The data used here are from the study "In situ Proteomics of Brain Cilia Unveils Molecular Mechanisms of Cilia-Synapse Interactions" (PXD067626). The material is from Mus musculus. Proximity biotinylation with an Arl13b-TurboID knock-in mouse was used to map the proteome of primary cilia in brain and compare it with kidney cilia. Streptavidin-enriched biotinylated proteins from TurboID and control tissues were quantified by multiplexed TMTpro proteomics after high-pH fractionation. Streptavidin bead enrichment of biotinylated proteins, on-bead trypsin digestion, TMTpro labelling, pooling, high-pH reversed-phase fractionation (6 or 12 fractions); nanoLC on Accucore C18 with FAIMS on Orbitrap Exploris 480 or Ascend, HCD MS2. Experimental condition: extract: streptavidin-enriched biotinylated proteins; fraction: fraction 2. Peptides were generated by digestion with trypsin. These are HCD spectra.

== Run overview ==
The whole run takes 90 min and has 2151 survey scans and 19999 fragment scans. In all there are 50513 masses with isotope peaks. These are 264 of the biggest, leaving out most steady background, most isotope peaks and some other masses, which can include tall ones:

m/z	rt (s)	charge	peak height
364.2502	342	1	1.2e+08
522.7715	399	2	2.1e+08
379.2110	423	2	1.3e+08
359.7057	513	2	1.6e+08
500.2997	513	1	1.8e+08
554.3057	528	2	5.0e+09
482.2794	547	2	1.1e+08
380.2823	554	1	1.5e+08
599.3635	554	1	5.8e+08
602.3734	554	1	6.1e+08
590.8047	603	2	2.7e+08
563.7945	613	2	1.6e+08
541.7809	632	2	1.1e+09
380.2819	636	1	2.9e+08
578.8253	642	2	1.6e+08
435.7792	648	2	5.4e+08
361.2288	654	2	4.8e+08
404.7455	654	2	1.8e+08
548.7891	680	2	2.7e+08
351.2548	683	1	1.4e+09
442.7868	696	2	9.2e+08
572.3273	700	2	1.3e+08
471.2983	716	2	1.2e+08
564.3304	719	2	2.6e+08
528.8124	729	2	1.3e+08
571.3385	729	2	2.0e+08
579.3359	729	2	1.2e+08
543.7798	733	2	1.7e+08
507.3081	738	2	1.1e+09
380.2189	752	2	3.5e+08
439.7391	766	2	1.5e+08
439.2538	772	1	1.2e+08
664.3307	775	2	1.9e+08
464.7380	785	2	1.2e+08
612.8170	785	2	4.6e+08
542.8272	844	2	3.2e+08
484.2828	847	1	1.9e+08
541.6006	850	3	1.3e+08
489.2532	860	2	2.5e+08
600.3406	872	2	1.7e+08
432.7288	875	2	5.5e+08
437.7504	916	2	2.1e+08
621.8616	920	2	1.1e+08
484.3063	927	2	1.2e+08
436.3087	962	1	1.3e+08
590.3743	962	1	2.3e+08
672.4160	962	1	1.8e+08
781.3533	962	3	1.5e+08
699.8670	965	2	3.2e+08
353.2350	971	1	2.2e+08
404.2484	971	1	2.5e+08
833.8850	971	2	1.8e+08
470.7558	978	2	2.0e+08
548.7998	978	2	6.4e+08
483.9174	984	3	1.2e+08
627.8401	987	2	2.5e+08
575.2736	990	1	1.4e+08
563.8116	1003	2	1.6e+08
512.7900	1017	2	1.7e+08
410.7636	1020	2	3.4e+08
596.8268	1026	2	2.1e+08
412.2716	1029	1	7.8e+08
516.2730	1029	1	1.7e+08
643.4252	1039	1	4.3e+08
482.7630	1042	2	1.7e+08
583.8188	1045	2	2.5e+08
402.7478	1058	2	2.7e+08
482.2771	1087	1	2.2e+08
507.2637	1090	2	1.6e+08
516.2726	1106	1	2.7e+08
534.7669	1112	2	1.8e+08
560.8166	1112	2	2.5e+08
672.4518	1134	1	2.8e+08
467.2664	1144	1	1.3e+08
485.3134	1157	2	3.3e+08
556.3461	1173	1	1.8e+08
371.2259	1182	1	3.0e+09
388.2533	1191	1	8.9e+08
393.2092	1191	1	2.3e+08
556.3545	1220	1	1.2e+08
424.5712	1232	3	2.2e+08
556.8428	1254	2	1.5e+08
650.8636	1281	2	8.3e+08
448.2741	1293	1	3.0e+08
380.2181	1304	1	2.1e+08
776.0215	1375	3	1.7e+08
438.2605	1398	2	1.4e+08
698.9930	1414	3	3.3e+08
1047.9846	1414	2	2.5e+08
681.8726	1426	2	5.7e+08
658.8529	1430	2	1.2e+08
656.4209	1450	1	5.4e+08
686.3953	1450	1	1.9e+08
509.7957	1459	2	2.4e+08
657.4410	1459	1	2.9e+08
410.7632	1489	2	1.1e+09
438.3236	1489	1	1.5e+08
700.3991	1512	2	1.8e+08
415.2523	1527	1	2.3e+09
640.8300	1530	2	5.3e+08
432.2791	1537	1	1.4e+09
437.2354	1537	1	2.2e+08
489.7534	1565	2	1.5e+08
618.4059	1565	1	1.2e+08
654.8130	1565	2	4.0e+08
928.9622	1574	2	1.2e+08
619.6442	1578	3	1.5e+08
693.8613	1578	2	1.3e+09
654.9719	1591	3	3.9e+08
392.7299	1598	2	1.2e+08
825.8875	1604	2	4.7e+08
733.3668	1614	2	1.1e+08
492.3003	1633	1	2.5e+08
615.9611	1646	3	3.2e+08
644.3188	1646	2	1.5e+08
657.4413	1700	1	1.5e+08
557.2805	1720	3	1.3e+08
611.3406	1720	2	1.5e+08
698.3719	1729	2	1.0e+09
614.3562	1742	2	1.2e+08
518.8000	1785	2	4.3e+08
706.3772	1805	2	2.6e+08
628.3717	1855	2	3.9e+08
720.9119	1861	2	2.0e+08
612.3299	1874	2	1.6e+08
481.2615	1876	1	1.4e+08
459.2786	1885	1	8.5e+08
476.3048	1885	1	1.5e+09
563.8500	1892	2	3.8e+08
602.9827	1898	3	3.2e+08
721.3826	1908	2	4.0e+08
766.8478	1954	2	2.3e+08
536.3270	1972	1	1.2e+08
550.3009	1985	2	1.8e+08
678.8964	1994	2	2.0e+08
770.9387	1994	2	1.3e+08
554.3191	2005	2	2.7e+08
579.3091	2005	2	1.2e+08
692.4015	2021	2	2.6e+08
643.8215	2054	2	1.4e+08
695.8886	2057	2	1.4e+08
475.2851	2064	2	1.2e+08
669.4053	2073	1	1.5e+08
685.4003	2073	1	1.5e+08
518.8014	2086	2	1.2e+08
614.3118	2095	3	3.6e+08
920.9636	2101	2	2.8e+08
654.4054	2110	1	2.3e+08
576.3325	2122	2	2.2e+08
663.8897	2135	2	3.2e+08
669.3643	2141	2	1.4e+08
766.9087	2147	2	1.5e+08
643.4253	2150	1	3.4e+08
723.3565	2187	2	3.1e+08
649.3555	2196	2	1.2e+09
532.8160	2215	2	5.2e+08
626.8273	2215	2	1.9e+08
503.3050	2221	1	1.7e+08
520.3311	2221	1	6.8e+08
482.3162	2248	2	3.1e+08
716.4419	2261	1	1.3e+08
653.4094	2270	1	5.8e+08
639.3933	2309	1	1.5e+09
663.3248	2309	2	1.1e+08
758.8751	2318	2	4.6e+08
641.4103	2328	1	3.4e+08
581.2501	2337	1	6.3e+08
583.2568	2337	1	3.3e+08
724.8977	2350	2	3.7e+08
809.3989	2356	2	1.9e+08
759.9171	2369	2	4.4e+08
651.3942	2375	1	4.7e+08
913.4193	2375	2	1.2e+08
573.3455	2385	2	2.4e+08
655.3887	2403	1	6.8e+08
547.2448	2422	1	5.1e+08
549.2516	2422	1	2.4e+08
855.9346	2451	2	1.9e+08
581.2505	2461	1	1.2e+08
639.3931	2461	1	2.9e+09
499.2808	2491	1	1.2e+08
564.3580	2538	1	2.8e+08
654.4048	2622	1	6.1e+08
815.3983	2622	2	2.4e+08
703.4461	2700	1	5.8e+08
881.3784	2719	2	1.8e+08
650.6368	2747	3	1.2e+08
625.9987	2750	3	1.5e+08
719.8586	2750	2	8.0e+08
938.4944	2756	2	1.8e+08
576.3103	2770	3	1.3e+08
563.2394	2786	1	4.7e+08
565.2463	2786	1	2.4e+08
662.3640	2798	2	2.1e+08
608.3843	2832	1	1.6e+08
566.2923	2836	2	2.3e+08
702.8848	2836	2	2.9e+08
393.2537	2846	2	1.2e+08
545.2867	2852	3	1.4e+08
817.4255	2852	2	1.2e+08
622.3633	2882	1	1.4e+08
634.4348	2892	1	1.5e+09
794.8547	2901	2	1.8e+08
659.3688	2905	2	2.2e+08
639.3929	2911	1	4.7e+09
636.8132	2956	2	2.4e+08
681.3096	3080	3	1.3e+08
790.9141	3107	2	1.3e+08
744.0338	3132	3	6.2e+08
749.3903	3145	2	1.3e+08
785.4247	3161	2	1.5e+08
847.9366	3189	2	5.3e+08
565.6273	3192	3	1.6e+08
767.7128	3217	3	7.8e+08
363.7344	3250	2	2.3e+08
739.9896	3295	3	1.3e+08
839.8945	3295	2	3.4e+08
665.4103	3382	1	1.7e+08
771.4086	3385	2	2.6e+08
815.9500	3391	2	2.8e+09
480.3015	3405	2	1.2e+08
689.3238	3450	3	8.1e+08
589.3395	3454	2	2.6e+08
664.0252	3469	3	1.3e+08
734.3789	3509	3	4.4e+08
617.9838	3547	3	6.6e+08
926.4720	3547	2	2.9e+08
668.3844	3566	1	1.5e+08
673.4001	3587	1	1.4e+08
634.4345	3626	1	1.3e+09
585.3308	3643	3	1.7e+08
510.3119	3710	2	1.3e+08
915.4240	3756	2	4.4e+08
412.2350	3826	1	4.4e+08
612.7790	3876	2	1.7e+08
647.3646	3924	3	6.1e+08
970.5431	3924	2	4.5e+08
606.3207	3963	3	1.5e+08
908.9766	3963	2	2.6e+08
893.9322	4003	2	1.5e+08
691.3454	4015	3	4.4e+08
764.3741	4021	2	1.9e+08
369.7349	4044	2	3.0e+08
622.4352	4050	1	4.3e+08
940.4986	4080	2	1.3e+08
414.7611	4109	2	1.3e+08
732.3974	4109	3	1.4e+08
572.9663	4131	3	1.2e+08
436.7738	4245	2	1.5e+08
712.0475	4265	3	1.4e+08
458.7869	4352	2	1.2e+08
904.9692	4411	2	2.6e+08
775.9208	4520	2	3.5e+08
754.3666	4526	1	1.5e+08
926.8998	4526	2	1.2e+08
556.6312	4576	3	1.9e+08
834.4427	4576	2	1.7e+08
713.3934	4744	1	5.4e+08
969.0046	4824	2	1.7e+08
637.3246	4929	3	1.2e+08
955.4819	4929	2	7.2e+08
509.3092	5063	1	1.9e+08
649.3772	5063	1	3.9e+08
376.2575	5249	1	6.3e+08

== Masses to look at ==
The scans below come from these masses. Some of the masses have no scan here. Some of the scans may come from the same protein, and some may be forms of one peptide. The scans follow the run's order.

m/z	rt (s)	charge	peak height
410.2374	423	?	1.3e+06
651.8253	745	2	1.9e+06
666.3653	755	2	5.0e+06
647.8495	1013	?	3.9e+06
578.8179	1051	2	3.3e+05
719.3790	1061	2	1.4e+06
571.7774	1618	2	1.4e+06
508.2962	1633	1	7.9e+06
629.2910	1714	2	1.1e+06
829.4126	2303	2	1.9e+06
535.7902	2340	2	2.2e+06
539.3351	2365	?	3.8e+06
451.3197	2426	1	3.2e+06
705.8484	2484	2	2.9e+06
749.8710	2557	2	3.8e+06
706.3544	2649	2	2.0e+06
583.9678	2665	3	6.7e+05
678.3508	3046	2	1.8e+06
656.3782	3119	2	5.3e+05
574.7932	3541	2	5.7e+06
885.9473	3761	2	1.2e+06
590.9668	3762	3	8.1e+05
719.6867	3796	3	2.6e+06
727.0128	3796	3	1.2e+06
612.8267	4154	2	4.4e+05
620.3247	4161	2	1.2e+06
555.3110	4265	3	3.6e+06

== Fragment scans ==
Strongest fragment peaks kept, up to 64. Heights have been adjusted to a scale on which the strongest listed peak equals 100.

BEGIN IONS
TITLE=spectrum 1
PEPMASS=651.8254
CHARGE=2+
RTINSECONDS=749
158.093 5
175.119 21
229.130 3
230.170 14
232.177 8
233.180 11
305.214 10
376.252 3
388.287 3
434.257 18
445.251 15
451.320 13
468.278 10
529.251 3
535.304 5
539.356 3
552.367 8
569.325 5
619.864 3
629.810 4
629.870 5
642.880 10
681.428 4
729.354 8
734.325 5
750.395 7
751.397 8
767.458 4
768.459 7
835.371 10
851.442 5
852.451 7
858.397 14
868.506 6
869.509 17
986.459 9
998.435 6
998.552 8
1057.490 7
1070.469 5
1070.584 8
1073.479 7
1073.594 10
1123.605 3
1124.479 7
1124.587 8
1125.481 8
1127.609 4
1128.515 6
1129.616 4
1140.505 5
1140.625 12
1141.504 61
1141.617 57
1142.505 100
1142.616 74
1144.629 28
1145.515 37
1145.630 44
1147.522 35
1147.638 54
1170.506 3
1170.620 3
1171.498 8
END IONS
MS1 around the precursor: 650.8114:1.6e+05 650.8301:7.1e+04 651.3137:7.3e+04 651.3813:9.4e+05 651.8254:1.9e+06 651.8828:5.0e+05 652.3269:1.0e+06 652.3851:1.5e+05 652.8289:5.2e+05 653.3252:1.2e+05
Annotation: 175.119 y1 +R | 445.251 y4 +QAA | 734.325 y6 +C[Carbamidomethyl]E | 835.371 y7 +T | 468.278 b1 +[TMTpro]-Y | 569.325 b2 +T | 729.354 b3 +C[Carbamidomethyl] | 858.397 b4 +E | 986.459 b5 +Q | 1057.490 b6 +A | 158.093 y1-NH3 | 229.130 y2-NH3 | 305.214 intact tag
Proposed peptide: [TMTpro]-YTC[Carbamidomethyl]EQAAR
Est. probability: 90%
Runners-up: none
Protein: Calcium/calmodulin-dependent protein kinase type 1D (Camk1d, Q8BW96)

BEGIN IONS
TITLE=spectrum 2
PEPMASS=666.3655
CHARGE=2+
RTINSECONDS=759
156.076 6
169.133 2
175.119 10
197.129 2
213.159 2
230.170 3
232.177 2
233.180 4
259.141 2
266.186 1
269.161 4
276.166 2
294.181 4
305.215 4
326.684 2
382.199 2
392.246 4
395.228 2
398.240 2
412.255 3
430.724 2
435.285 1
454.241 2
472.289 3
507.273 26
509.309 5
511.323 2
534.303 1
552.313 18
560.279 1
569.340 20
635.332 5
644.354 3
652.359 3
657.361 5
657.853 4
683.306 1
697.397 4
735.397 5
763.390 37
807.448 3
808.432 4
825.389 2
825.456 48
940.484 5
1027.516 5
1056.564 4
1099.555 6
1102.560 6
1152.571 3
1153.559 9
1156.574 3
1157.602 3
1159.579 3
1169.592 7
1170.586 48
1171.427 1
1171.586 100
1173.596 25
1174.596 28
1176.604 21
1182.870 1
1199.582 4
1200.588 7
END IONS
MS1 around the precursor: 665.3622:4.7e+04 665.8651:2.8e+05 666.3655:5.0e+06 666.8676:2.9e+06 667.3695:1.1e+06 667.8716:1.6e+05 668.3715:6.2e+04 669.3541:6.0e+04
Annotation: 175.119 y1 +R | 276.166 y2 +T | 472.289 y4 +PV | 569.340 y5 +P | 697.397 y6 +Q | 825.456 y7 +Q | 940.484 y8 +D | 392.246 b1 +[TMTpro]-S | 507.273 b2 +D | 635.332 b3 +Q | 763.390 b4 +Q | 1056.564 b7 +PPV | 1157.602 b8 +T | 259.141 y2-NH3 | 552.313 y5-NH3 | 807.448 y7-H2O | 808.432 y7-NH3 | 735.397 a4 | 657.361 precursor-H2O++ | 657.853 precursor-NH3++ | 294.181 PPV internal | 395.228 PPVT internal | 305.215 intact tag
Proposed peptide: [TMTpro]-SDQQPPVTR
Est. probability: 99%
Runners-up: none
Protein: Inositol polyphosphate-4-phosphatase type I A (Inpp4a, Q9EPW0)

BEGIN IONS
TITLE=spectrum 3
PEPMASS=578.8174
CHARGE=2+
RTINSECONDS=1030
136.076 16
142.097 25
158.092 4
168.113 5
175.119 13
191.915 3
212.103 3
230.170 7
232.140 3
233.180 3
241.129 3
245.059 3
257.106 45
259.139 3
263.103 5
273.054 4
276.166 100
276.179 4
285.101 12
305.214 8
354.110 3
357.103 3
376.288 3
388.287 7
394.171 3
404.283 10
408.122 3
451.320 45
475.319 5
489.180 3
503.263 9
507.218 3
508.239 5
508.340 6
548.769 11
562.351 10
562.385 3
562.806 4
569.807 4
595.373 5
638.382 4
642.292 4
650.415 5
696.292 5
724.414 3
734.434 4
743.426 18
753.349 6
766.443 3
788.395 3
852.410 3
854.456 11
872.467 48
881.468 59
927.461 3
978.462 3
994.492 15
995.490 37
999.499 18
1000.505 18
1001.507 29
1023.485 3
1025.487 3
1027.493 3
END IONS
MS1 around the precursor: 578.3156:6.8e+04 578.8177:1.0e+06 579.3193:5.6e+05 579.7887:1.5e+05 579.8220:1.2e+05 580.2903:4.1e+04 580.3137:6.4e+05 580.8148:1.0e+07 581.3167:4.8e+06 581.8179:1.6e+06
Annotation: 175.119 y1 +R | 276.166 y2 +T | 753.349 y6 | 404.283 b1 +[TMTpro]-V | 475.319 b2 +A | 638.382 b3 +Y | 766.443 b4 +Q | 881.468 b5 +D | 158.092 y1-NH3 | 259.139 y2-NH3 | 376.288 a1 | 569.807 precursor-H2O++ | 136.076 Imm-Y | 305.214 intact tag
Proposed peptide: [TMTpro]-VAYQDTR
Est. probability: 95%
Runners-up: none
Protein: Nuclear pore membrane glycoprotein 210 (Nup210, Q9QY81)

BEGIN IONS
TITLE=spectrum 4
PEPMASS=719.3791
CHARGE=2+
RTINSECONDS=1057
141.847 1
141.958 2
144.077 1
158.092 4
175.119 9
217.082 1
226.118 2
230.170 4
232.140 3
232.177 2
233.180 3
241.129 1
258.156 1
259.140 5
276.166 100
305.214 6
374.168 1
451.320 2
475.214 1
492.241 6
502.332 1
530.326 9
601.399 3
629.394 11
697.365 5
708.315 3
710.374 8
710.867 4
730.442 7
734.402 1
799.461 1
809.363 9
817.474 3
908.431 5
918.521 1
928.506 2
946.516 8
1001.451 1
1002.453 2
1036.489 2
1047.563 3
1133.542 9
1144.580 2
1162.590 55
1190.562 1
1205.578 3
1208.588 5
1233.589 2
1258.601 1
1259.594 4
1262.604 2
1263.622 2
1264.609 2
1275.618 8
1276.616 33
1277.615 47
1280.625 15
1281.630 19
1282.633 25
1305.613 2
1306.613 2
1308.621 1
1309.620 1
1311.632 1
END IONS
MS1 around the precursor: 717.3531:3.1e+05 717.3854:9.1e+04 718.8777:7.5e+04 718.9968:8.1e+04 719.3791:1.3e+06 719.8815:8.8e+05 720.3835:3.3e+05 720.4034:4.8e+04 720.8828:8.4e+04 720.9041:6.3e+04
Annotation: 175.119 y1 +R | 276.166 y2 +T | 492.241 y4 +TD | 708.315 y6 +SE | 809.363 y7 +T | 908.431 y8 +V | 1036.489 y9 +Q | 530.326 b2 +[TMTpro]-PQ | 629.394 b3 +V | 730.442 b4 +T | 817.474 b5 +S | 946.516 b6 +E | 1047.563 b7 +T | 1162.590 b8 +D | 158.092 y1-NH3 | 258.156 y2-H2O | 259.140 y2-NH3 | 374.168 y3-NH3 | 475.214 y4-NH3 | 799.461 b5-H2O | 928.506 b6-H2O | 1144.580 b8-H2O | 502.332 a2 | 601.399 a3 | 918.521 a6 | 710.374 precursor-H2O++ | 710.867 precursor-NH3++ | 217.082 SE internal | 305.214 intact tag
Proposed peptide: [TMTpro]-PQVTSETDTR
Est. probability: 99%
Runners-up: none
Protein: RAC-gamma serine/threonine-protein kinase (Akt3, Q9WUA6) (or a close relative)

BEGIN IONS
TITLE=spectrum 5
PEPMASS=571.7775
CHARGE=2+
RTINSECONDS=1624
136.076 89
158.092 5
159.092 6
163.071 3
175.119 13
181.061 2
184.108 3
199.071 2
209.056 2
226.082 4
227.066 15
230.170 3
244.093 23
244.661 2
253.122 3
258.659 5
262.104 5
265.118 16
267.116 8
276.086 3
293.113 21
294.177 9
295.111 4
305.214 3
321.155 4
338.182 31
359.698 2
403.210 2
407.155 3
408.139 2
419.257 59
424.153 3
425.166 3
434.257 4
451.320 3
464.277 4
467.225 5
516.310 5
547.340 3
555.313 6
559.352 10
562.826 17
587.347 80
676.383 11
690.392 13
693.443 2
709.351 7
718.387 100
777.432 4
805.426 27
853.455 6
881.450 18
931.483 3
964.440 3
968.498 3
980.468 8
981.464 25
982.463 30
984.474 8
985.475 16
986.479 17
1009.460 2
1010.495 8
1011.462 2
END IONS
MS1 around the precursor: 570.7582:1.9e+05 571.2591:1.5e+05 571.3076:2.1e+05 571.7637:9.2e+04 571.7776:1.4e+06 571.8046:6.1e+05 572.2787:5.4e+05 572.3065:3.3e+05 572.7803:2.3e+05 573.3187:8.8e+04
Annotation: 262.104 y2 +EN | 425.166 y3 +Y | 419.257 b1 +[TMTpro]-N | 516.310 b2 +P | 587.347 b3 +A | 718.387 b4 +M | 881.450 b5 +Y | 1010.495 b6 +E | 244.093 y2-H2O | 407.155 y3-H2O | 408.139 y3-NH3 | 559.352 a3 | 690.392 a4 | 853.455 a5 | 265.118 YE-CO internal | 267.116 MY-CO internal | 293.113 YE internal | 295.111 MY internal | 424.153 MYE internal | 136.076 Imm-Y | 305.214 intact tag
Proposed peptide: [TMTpro]-NPAMYEN
Est. probability: 99%
Runners-up: none
Protein: Cytochrome b-c1 complex subunit 8 (Uqcrq, Q9CQ69)

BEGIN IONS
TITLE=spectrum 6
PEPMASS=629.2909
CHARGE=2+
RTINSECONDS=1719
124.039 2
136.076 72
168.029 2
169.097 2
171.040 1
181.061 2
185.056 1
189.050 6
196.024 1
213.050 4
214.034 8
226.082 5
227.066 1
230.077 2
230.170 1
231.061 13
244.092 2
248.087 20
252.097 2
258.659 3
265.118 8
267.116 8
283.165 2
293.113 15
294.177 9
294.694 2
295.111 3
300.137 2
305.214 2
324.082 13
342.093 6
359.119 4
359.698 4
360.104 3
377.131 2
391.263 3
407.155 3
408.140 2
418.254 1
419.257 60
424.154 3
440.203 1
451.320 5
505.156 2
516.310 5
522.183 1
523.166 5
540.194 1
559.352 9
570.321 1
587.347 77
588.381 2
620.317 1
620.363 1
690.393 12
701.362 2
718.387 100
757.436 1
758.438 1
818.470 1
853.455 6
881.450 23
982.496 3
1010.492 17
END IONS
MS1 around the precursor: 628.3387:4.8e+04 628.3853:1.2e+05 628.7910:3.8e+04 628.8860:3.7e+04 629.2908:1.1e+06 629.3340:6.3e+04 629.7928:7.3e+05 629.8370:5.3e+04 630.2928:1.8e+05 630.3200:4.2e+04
Compared with scan 5, the neutral mass is about 115.03 Da heavier. Recurring here: scan 5's b1, b2, b3, b4, b5 and b6. Moved by the same mass: scan 5's y2 to 377.131 (y3 here), y3 to 540.194 (y4 here).
Annotation: 248.087 y2 +ND | 377.131 y3 +E | 540.194 y4 +Y | 419.257 b1 +[TMTpro]-N | 516.310 b2 +P | 587.347 b3 +A | 718.387 b4 +M | 881.450 b5 +Y | 1010.492 b6 +E | 230.077 y2-H2O | 231.061 y2-NH3 | 359.119 y3-H2O | 360.104 y3-NH3 | 522.183 y4-H2O | 523.166 y4-NH3 | 570.321 b3-NH3 | 701.362 b4-NH3 | 391.263 a1 | 559.352 a3 | 690.393 a4 | 853.455 a5 | 982.496 a6 | 169.097 PA internal | 226.082 EN-H2O internal | 244.092 EN internal | 265.118 YE-CO internal | 267.116 MY-CO internal | 293.113 YE internal | 295.111 MY internal | 300.137 PAM internal | 407.155 YEN internal | 424.154 MYE internal | 136.076 Imm-Y | 305.214 intact tag
Proposed peptide: [TMTpro]-NPAMYEND
Est. probability: 99%
Runners-up: none
Protein: Cytochrome b-c1 complex subunit 8 (Uqcrq, Q9CQ69)

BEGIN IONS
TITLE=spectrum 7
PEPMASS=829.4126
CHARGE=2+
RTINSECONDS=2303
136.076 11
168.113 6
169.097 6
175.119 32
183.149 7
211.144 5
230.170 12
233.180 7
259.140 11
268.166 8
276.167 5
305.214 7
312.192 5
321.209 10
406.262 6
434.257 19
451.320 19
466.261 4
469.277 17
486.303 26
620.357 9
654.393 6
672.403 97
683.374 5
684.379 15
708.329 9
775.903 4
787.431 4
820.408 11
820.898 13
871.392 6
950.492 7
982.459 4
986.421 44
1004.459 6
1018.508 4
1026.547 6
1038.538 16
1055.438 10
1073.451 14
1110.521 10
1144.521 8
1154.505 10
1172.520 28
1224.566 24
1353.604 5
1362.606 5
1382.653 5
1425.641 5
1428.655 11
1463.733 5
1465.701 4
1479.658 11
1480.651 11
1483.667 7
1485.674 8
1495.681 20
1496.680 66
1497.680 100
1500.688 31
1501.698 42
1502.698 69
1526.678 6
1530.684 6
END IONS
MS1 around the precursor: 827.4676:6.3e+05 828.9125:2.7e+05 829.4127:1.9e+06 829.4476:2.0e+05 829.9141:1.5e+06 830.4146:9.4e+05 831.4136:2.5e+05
Annotation: 175.119 y1 +R | 276.167 y2 +T | 486.303 y4 +PI | 672.403 y6 +SV | 787.431 y7 +D | 950.492 y8 +Y | 1110.521 y9 +C[Carbamidomethyl] | 1224.566 y10 +N | 434.257 b1 +[TMTpro]-E | 708.329 b3 +NC[Carbamidomethyl] | 871.392 b4 +Y | 986.421 b5 +D | 1073.451 b6 +S | 1172.520 b7 +V | 1382.653 b9 +PI | 259.140 y2-NH3 | 469.277 y4-NH3 | 654.393 y6-H2O | 1055.438 b6-H2O | 1154.505 b7-H2O | 1465.701 b10-H2O | 406.262 a1 | 1144.521 a7 | 820.408 precursor-H2O++ | 820.898 precursor-NH3++ | 183.149 PI-CO internal | 211.144 PI internal | 312.192 PIT internal | 136.076 Imm-Y | 305.214 intact tag
Proposed peptide: [TMTpro]-ENC[Carbamidomethyl]YDSVPITR
Est. probability: 99%
Runners-up: none
Protein: Coronin-2A (Coro2a, Q8C0P5)

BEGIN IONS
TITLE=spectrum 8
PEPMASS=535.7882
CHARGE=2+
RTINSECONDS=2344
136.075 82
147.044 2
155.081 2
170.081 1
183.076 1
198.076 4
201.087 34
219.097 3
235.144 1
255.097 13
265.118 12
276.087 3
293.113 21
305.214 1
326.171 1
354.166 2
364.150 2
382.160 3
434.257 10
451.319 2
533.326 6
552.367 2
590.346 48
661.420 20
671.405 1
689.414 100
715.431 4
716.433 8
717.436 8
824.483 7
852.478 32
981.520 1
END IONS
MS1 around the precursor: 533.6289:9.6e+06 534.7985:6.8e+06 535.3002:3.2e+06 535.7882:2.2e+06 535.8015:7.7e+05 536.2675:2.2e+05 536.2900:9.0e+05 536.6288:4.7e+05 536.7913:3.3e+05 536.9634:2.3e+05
Annotation: 219.097 y2 +EA | 382.160 y3 +Y | 434.257 b1 +[TMTpro]-E | 533.326 b2 +V | 590.346 b3 +G | 689.414 b4 +V | 852.478 b5 +Y | 981.520 b6 +E | 201.087 y2-H2O | 364.150 y3-H2O | 671.405 b4-H2O | 661.420 a4 | 824.483 a5 | 265.118 YE-CO internal | 293.113 YE internal | 136.075 Imm-Y | 305.214 intact tag
Proposed peptide: [TMTpro]-EVGVYEA
Est. probability: 99%
Runners-up: none
Protein: Malate dehydrogenase, cytoplasmic (Mdh1, P14152)

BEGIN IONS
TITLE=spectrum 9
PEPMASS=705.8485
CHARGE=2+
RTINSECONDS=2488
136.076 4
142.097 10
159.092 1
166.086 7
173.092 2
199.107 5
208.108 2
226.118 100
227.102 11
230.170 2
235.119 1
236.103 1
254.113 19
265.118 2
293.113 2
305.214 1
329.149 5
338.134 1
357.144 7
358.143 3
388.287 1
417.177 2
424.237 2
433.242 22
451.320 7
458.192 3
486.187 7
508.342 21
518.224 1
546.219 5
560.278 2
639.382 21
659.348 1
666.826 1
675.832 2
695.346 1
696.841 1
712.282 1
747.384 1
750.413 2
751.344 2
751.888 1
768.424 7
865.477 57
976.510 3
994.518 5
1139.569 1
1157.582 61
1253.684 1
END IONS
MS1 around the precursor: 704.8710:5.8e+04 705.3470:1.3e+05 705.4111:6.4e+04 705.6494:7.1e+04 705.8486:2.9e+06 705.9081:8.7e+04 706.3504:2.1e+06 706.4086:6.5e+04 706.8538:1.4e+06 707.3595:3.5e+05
Annotation: -
Proposed peptide: not identified

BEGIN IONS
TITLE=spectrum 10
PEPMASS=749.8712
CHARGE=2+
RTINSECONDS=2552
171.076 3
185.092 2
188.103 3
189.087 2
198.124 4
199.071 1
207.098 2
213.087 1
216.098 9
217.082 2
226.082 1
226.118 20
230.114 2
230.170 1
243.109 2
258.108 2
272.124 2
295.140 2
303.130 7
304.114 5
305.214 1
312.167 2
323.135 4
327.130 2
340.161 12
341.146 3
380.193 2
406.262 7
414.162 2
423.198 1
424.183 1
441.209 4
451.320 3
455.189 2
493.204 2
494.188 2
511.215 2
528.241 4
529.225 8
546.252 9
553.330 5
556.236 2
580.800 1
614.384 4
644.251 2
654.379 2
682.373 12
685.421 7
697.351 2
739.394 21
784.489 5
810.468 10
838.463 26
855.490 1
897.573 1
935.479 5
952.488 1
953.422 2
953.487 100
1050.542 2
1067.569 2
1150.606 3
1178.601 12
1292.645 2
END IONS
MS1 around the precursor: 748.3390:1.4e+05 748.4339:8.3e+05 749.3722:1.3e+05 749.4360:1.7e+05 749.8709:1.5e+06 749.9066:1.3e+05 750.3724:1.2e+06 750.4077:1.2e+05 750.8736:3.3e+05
Annotation: 207.098 y2 +TS | 546.252 y5 +PQN | 406.262 b1 +[TMTpro]-T | 553.330 b2 +F | 682.373 b3 +E | 739.394 b4 +G | 838.463 b5 +V | 953.487 b6 +D | 1050.542 b7 +P | 1178.601 b8 +Q | 1292.645 b9 +N | 189.087 y2-H2O | 303.130 y3-H2O | 304.114 y3-NH3 | 528.241 y5-H2O | 529.225 y5-NH3 | 644.251 y6-NH3 | 935.479 b6-H2O | 654.379 a3 | 810.468 a5 | 1150.606 a8 | 185.092 DP-CO internal | 188.103 NT-CO internal | 198.124 PQ-CO internal | 213.087 DP internal | 216.098 NT internal | 226.118 PQ internal | 243.109 QN internal | 272.124 GVD internal | 340.161 PQN internal | 341.146 DPQ internal | 441.209 PQNT internal | 455.189 DPQN internal | 305.214 intact tag
Proposed peptide: [TMTpro]-TFEGVDPQNTS
Est. probability: 99%
Runners-up: none
Protein: Rab GDP dissociation inhibitor alpha (Gdi1, P50396)

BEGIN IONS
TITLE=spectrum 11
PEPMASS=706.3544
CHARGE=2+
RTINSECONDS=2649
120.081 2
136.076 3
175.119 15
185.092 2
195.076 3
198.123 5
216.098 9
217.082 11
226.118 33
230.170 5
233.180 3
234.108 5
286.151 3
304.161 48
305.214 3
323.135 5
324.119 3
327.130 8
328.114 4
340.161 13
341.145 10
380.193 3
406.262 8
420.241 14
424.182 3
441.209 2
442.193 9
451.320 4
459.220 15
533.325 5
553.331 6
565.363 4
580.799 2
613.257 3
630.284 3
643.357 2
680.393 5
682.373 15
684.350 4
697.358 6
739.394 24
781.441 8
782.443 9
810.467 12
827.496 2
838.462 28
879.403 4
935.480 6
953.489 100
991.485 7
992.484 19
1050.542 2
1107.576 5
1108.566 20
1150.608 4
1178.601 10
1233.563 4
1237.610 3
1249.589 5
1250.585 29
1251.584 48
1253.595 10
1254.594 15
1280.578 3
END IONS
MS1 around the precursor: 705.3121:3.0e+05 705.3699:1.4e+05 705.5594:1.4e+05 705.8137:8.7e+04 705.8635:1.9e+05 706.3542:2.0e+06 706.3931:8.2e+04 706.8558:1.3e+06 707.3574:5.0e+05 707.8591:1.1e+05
Against scan 10, the neutral mass is about 87.03 Da lighter. Shared peaks include that scan's b1, b2, b3, b4, b5, b6, b7 and b8. Shifted by that mass: that scan's y5 to 459.220 (y4 here).
Annotation: 234.108 y2 +NT | 459.220 y4 +PQ | 406.262 b1 +[TMTpro]-T | 553.331 b2 +F | 682.373 b3 +E | 739.394 b4 +G | 838.462 b5 +V | 953.489 b6 +D | 1050.542 b7 +P | 1178.601 b8 +Q | 216.098 y2-H2O | 217.082 y2-NH3 | 441.209 y4-H2O | 442.193 y4-NH3 | 935.480 b6-H2O | 810.467 a5 | 1150.608 a8 | 340.161 PQN internal | 341.145 DPQ internal | 120.081 Imm-F | 305.214 intact tag
Proposed peptide: [TMTpro]-TFEGVDPQNT
Est. probability: 99%
Runners-up: none
Protein: Rab GDP dissociation inhibitor alpha (Gdi1, P50396)

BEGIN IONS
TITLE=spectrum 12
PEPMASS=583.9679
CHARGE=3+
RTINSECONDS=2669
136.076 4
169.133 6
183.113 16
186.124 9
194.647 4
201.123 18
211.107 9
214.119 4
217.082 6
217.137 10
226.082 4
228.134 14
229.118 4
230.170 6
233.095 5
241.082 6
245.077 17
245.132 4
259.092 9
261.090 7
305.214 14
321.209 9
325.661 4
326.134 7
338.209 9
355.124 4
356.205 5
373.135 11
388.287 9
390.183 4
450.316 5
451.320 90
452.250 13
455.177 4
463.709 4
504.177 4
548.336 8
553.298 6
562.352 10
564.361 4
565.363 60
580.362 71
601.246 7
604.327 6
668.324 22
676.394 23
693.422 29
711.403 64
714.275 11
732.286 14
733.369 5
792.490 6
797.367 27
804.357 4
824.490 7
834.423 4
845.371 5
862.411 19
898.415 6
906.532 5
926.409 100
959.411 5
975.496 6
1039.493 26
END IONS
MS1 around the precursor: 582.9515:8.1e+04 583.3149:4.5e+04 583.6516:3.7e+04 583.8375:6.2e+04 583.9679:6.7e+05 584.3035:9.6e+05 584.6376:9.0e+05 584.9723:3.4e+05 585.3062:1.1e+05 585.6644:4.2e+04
Annotation: 451.320 y1 +K[TMTpro] | 580.362 y2 +E | 711.403 y3 +M | 356.205 y3++ | 824.490 y4 +I | 452.250 b1 +[TMTpro]-M[Oxidation] | 553.298 b2 +T | 668.324 b3 +D | 797.367 b4 +E | 926.409 b5 +E | 1039.493 b6 +I | 562.352 y2-H2O | 604.327 b3-CH4SO | 733.369 b4-CH4SO | 862.411 b5-CH4SO | 975.496 b6-CH4SO | 898.415 a5 | 217.082 TD internal | 217.137 IM-CO internal | 233.095 ME-CO internal | 241.082 EE-H2O internal | 245.077 DE internal | 245.132 IM internal | 259.092 EE internal | 261.090 ME internal | 305.214 intact tag
Proposed peptide: [TMTpro]-M[Oxidation]TDEEIMEK[TMTpro]
Est. probability: 99%
Runners-up: none
Protein: Serine/threonine-protein kinase PAK 2 (Pak2, Q8CIN4)

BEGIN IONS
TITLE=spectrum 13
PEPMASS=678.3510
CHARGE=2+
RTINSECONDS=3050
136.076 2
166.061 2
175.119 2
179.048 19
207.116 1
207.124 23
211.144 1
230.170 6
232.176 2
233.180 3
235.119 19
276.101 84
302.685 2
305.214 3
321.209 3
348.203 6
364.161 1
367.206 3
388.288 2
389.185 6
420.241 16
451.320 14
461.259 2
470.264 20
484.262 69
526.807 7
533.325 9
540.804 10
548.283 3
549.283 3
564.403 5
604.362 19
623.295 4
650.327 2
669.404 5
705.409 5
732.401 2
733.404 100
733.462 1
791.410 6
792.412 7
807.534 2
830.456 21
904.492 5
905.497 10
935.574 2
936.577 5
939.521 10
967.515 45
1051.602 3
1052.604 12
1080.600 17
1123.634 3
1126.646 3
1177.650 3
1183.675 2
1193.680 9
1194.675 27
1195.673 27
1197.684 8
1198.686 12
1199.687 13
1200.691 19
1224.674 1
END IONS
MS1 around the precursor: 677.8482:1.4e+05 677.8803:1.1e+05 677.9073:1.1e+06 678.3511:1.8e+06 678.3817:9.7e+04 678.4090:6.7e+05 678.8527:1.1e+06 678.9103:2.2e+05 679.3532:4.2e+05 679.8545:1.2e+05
Annotation: 179.048 y1 +C[Carbamidomethyl] | 276.101 y2 +P | 389.185 y3 +I | 623.295 y5 +PH | 420.241 b1 +[TMTpro]-D | 533.325 b2 +I | 604.362 b3 +A | 733.404 b4 +E | 830.456 b5 +P | 967.515 b6 +H | 484.262 b6++ | 1080.600 b7 +I | 540.804 b7++ | 1177.650 b8 +P | 705.409 a4 | 939.521 a6 | 1052.604 a7 | 207.124 PH-CO internal | 211.144 IP internal | 235.119 PH internal | 348.203 PHI internal | 364.161 EPH internal | 305.214 intact tag
Proposed peptide: [TMTpro]-DIAEPHIPC[Carbamidomethyl]
Est. probability: 99%
Runners-up: none
Protein: Small ribosomal subunit protein mS39 (Ptcd3, Q14C51)

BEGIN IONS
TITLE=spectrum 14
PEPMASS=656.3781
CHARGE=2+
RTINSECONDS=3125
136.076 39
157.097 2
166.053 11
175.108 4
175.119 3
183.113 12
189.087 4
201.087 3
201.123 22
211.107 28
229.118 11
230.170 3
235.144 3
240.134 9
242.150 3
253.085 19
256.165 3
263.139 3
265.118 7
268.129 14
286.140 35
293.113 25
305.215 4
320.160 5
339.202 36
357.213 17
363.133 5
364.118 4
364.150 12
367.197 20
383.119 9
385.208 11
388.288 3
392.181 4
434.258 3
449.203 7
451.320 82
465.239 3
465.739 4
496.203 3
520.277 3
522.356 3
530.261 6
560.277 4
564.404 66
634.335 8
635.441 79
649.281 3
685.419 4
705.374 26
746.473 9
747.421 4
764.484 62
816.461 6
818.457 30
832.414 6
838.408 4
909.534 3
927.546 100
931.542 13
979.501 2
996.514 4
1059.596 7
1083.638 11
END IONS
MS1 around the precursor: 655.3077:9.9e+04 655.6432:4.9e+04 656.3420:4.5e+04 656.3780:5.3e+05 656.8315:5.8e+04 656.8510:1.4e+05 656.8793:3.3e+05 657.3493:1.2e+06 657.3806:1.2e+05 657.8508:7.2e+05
Annotation: 451.320 y1 +K[TMTpro] | 564.404 y2 +L | 635.441 y3 +A | 764.484 y4 +E | 927.546 y5 +Y | 1083.638 y7 +GV | 229.118 b2 +EV | 286.140 b3 +G | 385.208 b4 +V | 746.473 y4-H2O | 909.534 y5-H2O | 211.107 b2-H2O | 268.129 b3-H2O | 367.197 b4-H2O | 530.261 b5-H2O | 201.123 a2 | 357.213 a4 | 157.097 VG internal | 201.087 EA internal | 235.144 VY-CO internal | 256.165 VGV internal | 263.139 VY internal | 265.118 YE-CO internal | 293.113 YE internal | 320.160 GVY internal | 364.150 YEA internal | 392.181 VYE internal | 449.203 GVYE internal | 136.076 Imm-Y | 305.215 intact tag
Proposed peptide: EVGVYEALK[TMTpro]
Est. probability: 99%
Runners-up: none
Protein: Malate dehydrogenase, cytoplasmic (Mdh1, P14152)

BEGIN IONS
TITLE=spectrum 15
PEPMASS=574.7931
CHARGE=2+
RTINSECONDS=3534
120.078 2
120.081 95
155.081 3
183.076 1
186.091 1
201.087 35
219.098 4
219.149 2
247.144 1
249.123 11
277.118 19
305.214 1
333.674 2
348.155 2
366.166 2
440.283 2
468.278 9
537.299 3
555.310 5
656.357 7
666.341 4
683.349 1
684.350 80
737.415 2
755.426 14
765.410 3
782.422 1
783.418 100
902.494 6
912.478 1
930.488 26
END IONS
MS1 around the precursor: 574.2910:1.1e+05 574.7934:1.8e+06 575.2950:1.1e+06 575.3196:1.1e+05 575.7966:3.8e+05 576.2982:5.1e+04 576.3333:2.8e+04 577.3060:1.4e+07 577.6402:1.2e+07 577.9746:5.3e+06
Annotation: 219.098 y2 +EA | 366.166 y3 +F | 468.278 b1 +[TMTpro]-Y | 555.310 b2 +S | 684.350 b3 +E | 783.418 b4 +V | 930.488 b5 +F | 201.087 y2-H2O | 348.155 y3-H2O | 537.299 b2-H2O | 666.341 b3-H2O | 765.410 b4-H2O | 912.478 b5-H2O | 440.283 a1 | 656.357 a3 | 755.426 a4 | 902.494 a5 | 219.149 VF-CO internal | 247.144 VF internal | 249.123 FE-CO internal | 277.118 FE internal | 120.081 Imm-F | 305.214 intact tag
Proposed peptide: [TMTpro]-YSEVFEA
Est. probability: 98%
Runners-up: none
Protein: Casein kinase II subunit alpha' (Csnk2a2, O54833) (or a close relative)

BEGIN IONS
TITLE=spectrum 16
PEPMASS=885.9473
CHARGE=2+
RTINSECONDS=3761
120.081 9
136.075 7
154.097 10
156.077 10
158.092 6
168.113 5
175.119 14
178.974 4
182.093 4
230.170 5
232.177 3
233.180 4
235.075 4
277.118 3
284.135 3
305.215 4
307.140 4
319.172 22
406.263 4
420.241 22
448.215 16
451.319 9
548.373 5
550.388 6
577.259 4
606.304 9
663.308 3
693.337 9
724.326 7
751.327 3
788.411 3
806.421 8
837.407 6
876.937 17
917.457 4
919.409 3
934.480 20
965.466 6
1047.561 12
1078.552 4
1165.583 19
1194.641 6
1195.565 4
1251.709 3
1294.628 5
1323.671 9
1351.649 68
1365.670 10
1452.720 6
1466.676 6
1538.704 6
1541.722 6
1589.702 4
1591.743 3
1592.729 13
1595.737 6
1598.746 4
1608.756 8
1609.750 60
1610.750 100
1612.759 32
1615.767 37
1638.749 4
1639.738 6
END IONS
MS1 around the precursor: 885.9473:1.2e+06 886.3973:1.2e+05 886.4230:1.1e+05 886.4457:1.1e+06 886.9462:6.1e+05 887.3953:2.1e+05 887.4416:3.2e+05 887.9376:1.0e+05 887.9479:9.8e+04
Annotation: 175.119 y1 +R | 319.172 y3 +GS | 448.215 y4 +E | 577.259 y5 +E | 724.326 y6 +F | 837.407 y7 +L | 965.466 y8 +Q | 1078.552 y9 +L | 1165.583 y10 +S | 1294.628 y11 +E | 1351.649 y12 +G | 420.241 b1 +[TMTpro]-D | 606.304 b3 +GE | 693.337 b4 +S | 806.421 b5 +L | 934.480 b6 +Q | 1047.561 b7 +L | 1194.641 b8 +F | 1323.671 b9 +E | 1452.720 b10 +E | 158.092 y1-NH3 | 788.411 b5-H2O | 917.457 b6-NH3 | 876.937 precursor-H2O++ | 277.118 FE internal | 120.081 Imm-F | 305.215 intact tag
Proposed peptide: [TMTpro]-DGESLQLFEEGSR
Est. probability: 99%
Runners-up: none
Protein: Phenylalanine--tRNA ligase, mitochondrial (Fars2, Q99M01)

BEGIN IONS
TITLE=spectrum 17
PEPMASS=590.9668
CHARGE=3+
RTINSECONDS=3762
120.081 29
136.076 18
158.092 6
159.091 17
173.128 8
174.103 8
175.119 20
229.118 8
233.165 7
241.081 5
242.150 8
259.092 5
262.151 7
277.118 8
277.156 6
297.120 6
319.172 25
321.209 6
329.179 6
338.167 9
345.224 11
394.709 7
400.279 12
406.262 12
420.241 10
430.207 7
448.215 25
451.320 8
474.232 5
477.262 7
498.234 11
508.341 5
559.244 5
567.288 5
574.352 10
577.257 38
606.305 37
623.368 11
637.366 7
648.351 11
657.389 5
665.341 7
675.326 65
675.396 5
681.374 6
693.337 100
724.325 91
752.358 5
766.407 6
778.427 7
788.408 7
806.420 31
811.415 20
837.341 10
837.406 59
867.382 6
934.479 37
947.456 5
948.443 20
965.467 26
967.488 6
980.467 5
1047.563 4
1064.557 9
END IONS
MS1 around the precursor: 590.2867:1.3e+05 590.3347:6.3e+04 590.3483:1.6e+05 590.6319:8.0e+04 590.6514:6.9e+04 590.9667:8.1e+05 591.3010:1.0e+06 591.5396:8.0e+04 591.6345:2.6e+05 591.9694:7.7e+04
Same neutral mass as scan 16, in a different charge state and at about the same time. Shared peaks include that scan's b7, y1, y3, y4, y5, y6, y7 and y8.
Annotation: 175.119 y1 +R | 262.151 y2 +S | 319.172 y3 +G | 448.215 y4 +E | 577.257 y5 +E | 724.325 y6 +F | 837.406 y7 +L | 965.467 y8 +Q | 420.241 b1 +[TMTpro]-D | 477.262 b2 +G | 606.305 b3 +E | 693.337 b4 +S | 806.420 b5 +L | 934.479 b6 +Q | 1047.563 b7 +L | 158.092 y1-NH3 | 430.207 y4-H2O | 559.244 y5-H2O | 947.456 y8-H2O | 948.443 y8-NH3 | 474.232 y8-H2O++ | 675.326 b4-H2O | 788.408 b5-H2O | 665.341 a4 | 778.427 a5 | 241.081 EE-H2O internal | 242.150 LQ internal | 259.092 EE internal | 277.118 FE internal | 329.179 SLQ internal | 120.081 Imm-F
Proposed peptide: [TMTpro]-DGESLQLFEEGSR
Est. probability: 99%
Runners-up: none
Protein: Phenylalanine--tRNA ligase, mitochondrial (Fars2, Q99M01)

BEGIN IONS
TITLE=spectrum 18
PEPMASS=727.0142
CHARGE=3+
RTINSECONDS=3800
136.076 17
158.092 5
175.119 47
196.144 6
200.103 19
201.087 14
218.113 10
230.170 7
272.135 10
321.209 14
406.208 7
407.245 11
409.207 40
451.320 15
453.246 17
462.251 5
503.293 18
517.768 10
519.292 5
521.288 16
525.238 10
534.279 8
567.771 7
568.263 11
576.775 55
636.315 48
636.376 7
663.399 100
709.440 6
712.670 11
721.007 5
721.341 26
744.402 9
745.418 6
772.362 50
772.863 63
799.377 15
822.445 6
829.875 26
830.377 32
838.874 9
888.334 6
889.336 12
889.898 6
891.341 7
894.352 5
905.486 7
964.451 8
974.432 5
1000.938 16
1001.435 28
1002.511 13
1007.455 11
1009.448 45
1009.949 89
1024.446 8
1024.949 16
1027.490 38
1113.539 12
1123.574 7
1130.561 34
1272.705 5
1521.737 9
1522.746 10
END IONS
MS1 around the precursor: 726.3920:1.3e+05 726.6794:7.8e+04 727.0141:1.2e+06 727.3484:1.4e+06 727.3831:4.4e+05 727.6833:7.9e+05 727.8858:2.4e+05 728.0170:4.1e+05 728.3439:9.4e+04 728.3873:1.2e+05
Annotation: -
Proposed peptide: unidentified

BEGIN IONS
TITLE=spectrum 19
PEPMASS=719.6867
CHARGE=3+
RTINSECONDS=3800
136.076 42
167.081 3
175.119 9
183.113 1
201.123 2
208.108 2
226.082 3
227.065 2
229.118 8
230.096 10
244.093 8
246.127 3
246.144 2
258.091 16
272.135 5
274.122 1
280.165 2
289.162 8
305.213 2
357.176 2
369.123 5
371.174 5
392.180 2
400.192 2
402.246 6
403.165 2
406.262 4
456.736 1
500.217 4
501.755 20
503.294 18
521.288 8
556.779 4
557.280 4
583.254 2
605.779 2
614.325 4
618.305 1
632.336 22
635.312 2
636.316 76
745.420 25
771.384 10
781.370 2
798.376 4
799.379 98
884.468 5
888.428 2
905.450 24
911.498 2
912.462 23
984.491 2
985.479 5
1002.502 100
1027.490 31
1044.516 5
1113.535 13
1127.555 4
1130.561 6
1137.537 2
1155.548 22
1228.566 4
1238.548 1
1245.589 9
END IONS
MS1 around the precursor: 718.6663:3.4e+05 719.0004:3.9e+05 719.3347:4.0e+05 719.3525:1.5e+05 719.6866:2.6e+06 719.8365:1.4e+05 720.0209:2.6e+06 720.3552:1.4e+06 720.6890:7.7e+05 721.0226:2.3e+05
Annotation: 175.119 y1 +R | 289.162 y2 +N | 402.246 y3 +I | 503.294 y4 +T | 632.336 y5 +E | 745.420 y6 +L | 905.450 y7 +C[Carbamidomethyl] | 1002.502 y8 +P | 501.755 y8++ | 1130.561 y9 +Q | 1245.589 y10 +D | 406.262 b1 +[TMTpro]-T | 521.288 b2 +D | 636.316 b3 +D | 799.379 b4 +Y | 912.462 b5 +L | 1027.490 b6 +D | 1155.548 b7 +Q | 272.135 y2-NH3 | 614.325 y5-H2O | 888.428 y7-NH3 | 984.491 y8-H2O | 985.479 y8-NH3 | 1113.535 y9-NH3 | 556.779 y9-H2O++ | 1228.566 y10-NH3 | 618.305 b3-H2O | 781.370 b4-H2O | 1137.537 b7-H2O | 771.384 a4 | 884.468 a5 | 1127.555 a7 | 201.123 LD-CO internal | 229.118 LD internal | 230.096 PC[Carbamidomethyl]-CO internal | 244.093 DQ internal | 246.127 C[Carbamidomethyl]L-CO internal | 258.091 PC[Carbamidomethyl] internal | 274.122 C[Carbamidomethyl]L internal | 357.176 LDQ internal | 371.174 PC[Carbamidomethyl]L internal | 392.180 DYL internal | 403.165 C[Carbamidomethyl]LE internal | 500.217 PC[Carbamidomethyl]LE internal | 136.076 Imm-Y | 305.213 intact tag | 557.280 y9-H2O++ isotope
Proposed peptide: [TMTpro]-TDDYLDQPC[Carbamidomethyl]LETINR
Est. probability: 99%
Runners-up: none
Protein: Rab GDP dissociation inhibitor alpha (Gdi1, P50396)

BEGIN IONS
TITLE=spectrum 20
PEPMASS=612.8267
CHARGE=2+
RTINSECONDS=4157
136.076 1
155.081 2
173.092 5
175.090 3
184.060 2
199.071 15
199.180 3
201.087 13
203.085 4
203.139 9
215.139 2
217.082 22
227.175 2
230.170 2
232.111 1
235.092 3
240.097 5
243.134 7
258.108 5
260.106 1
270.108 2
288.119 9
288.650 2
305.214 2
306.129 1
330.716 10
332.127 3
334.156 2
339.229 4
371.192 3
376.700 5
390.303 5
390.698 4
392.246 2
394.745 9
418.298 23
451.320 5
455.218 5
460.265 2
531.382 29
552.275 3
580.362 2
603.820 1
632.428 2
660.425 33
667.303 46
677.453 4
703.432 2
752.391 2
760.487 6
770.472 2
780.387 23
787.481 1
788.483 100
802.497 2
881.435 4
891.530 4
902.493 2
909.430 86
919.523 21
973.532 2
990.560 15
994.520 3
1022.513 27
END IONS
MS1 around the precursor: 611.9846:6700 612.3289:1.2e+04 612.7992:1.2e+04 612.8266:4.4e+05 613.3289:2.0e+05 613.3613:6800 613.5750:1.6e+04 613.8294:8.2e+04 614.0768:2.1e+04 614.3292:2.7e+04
Annotation: 235.092 y2 +ES | 306.129 y3 +A | 418.298 b1 +[TMTpro]-I | 531.382 b2 +L | 660.425 b3 +E | 788.483 b4 +Q | 919.523 b5 +M | 990.560 b6 +A | 217.082 y2-H2O | 288.119 y3-H2O | 770.472 b4-H2O | 902.493 b5-NH3 | 973.532 b6-NH3 | 390.303 a1 | 632.428 a3 | 760.487 a4 | 891.530 a5 | 603.820 precursor-H2O++ | 173.092 AE-CO internal | 175.090 MA-CO internal | 201.087 AE internal | 203.085 MA internal | 215.139 LE-CO internal | 232.111 QM-CO internal | 240.097 EQ-H2O internal | 243.134 LE internal | 258.108 EQ internal | 260.106 QM internal | 332.127 MAE internal | 371.192 LEQ internal | 305.214 intact tag
Proposed peptide: [TMTpro]-ILEQMAES
Est. probability: 99%
Runners-up: none
Protein: Inositol polyphosphate-4-phosphatase type I A (Inpp4a, Q9EPW0)

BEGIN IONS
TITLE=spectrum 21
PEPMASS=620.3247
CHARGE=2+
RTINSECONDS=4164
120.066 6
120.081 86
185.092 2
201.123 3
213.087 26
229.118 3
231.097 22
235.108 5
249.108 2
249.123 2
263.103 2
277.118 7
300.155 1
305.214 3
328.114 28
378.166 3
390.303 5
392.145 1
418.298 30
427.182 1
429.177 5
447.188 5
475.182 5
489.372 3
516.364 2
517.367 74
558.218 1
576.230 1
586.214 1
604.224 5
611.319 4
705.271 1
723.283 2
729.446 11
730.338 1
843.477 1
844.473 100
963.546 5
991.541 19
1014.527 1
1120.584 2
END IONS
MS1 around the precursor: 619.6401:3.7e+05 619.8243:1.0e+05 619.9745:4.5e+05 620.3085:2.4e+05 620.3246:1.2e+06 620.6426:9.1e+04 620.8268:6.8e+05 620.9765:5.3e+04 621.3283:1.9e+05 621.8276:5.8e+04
Annotation: 120.066 y1 +T | 249.108 y2 +E | 723.283 y6 | 418.298 b1 +[TMTpro]-I | 517.367 b2 +V | 729.446 b4 +PD | 844.473 b5 +D | 991.541 b6 +F | 1120.584 b7 +E | 231.097 y2-H2O | 378.166 y3-H2O | 705.271 y6-H2O | 390.303 a1 | 489.372 a2 | 963.546 a6 | 611.319 precursor-H2O++ | 185.092 PD-CO internal | 213.087 PD internal | 235.108 DF-CO internal | 249.123 FE-CO internal | 263.103 DF internal | 277.118 FE internal | 328.114 PDD internal | 392.145 DFE internal | 427.182 VPDD internal | 475.182 PDDF internal | 604.224 PDDFE internal | 120.081 Imm-F | 305.214 intact tag
Proposed peptide: [TMTpro]-IVPDDFET
Est. probability: 99%
Runners-up: none
Protein: Eukaryotic translation initiation factor 3 subunit F (Eif3f, Q9DCH4)

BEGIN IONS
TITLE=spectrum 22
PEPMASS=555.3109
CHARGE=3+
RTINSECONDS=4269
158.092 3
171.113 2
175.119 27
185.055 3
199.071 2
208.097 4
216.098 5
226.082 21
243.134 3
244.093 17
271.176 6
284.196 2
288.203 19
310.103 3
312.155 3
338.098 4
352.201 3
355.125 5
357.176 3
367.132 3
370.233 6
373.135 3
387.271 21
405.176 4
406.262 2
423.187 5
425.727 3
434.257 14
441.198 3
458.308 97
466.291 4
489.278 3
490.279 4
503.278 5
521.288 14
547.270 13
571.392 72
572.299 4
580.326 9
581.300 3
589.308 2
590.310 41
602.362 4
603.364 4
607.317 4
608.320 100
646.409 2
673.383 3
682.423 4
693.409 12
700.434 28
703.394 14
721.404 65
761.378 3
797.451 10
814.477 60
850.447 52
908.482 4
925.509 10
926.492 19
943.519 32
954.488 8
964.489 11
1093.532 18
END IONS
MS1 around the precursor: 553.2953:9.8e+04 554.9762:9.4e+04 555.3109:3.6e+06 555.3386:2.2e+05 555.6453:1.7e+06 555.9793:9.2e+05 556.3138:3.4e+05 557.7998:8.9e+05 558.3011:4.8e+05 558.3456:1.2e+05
Annotation: 175.119 y1 +R | 288.203 y2 +L | 387.271 y3 +V | 458.308 y4 +A | 571.392 y5 +I | 700.434 y6 +E | 814.477 y7 +N | 943.519 y8 +E | 434.257 b1 +[TMTpro]-E | 521.288 b2 +S | 608.320 b3 +S | 721.404 b4 +I | 850.447 b5 +E | 964.489 b6 +N | 1093.532 b7 +E | 158.092 y1-NH3 | 271.176 y2-NH3 | 682.423 y6-H2O | 797.451 y7-NH3 | 925.509 y8-H2O | 926.492 y8-NH3 | 503.278 b2-H2O | 590.310 b3-H2O | 703.394 b4-H2O | 406.262 a1 | 580.326 a3 | 693.409 a4 | 171.113 AV internal | 216.098 EN-CO internal | 226.082 EN-H2O internal | 243.134 IE internal | 244.093 EN internal | 284.196 IAV internal | 355.125 ENE-H2O internal | 357.176 IEN internal | 373.135 ENE internal
Proposed peptide: [TMTpro]-ESSIENEIAVLR
Est. probability: 99%
Runners-up: none
Protein: Calcium/calmodulin-dependent protein kinase type 1D (Camk1d, Q8BW96)

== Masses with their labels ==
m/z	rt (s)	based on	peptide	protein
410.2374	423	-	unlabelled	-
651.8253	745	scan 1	[TMTpro]-YTC[Carbamidomethyl]EQAAR	Camk1d
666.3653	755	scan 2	[TMTpro]-SDQQPPVTR	Inpp4a
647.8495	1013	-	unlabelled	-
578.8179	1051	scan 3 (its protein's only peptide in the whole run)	[TMTpro]-VAYQDTR	Nup210 (rests on one peptide)
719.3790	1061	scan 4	[TMTpro]-PQVTSETDTR	Akt3 (or a close relative)
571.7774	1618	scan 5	[TMTpro]-NPAMYEN	Uqcrq
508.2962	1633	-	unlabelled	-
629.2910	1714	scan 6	[TMTpro]-NPAMYEND	Uqcrq
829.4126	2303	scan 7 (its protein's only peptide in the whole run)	[TMTpro]-ENC[Carbamidomethyl]YDSVPITR	Coro2a (rests on one peptide)
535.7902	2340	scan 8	[TMTpro]-EVGVYEA	Mdh1
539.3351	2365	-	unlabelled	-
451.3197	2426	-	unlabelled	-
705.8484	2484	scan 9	unlabelled	-
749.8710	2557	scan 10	[TMTpro]-TFEGVDPQNTS	Gdi1
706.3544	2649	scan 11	[TMTpro]-TFEGVDPQNT	Gdi1
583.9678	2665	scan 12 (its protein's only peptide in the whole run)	[TMTpro]-M[Oxidation]TDEEIMEK[TMTpro]	Pak2 (rests on one peptide)
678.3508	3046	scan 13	[TMTpro]-DIAEPHIPC[Carbamidomethyl]	Ptcd3
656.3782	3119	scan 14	EVGVYEALK[TMTpro]	Mdh1
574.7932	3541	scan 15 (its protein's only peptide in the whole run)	[TMTpro]-YSEVFEA	Csnk2a2 (or a close relative) (rests on one peptide)
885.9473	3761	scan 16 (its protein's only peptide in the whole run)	[TMTpro]-DGESLQLFEEGSR	Fars2 (rests on one peptide)
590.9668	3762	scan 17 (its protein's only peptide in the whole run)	[TMTpro]-DGESLQLFEEGSR	Fars2 (rests on one peptide)
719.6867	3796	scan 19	[TMTpro]-TDDYLDQPC[Carbamidomethyl]LETINR	Gdi1
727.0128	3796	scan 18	unlabelled	-
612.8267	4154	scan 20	[TMTpro]-ILEQMAES	Inpp4a
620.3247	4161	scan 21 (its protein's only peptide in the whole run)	[TMTpro]-IVPDDFET	Eif3f (rests on one peptide)
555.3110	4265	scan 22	[TMTpro]-ESSIENEIAVLR	Camk1d

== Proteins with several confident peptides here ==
- Scans 1 and 22: 2 peptides of Calcium/calmodulin-dependent protein kinase type 1D (Camk1d, Q8BW96). These scans cover residues 63-74 and 268-275 of its 385 residues.
- Scans 2 and 20: 2 peptides of Inositol polyphosphate-4-phosphatase type I A (Inpp4a, Q9EPW0). These scans cover residues 177-185 and 245-252 of its 939 residues.
- Scans 5 and 6: 2 peptides of Cytochrome b-c1 complex subunit 8 (Uqcrq, Q9CQ69). These scans cover residues 74-81 of its 82 residues.
- Scans 8 and 14: 2 peptides of Malate dehydrogenase, cytoplasmic (Mdh1, P14152). These scans cover residues 206-214 of its 334 residues.
- Scans 10, 11 and 19: 3 peptides of Rab GDP dissociation inhibitor alpha (Gdi1, P50396). These scans cover residues 157-167 and 194-208 of its 447 residues.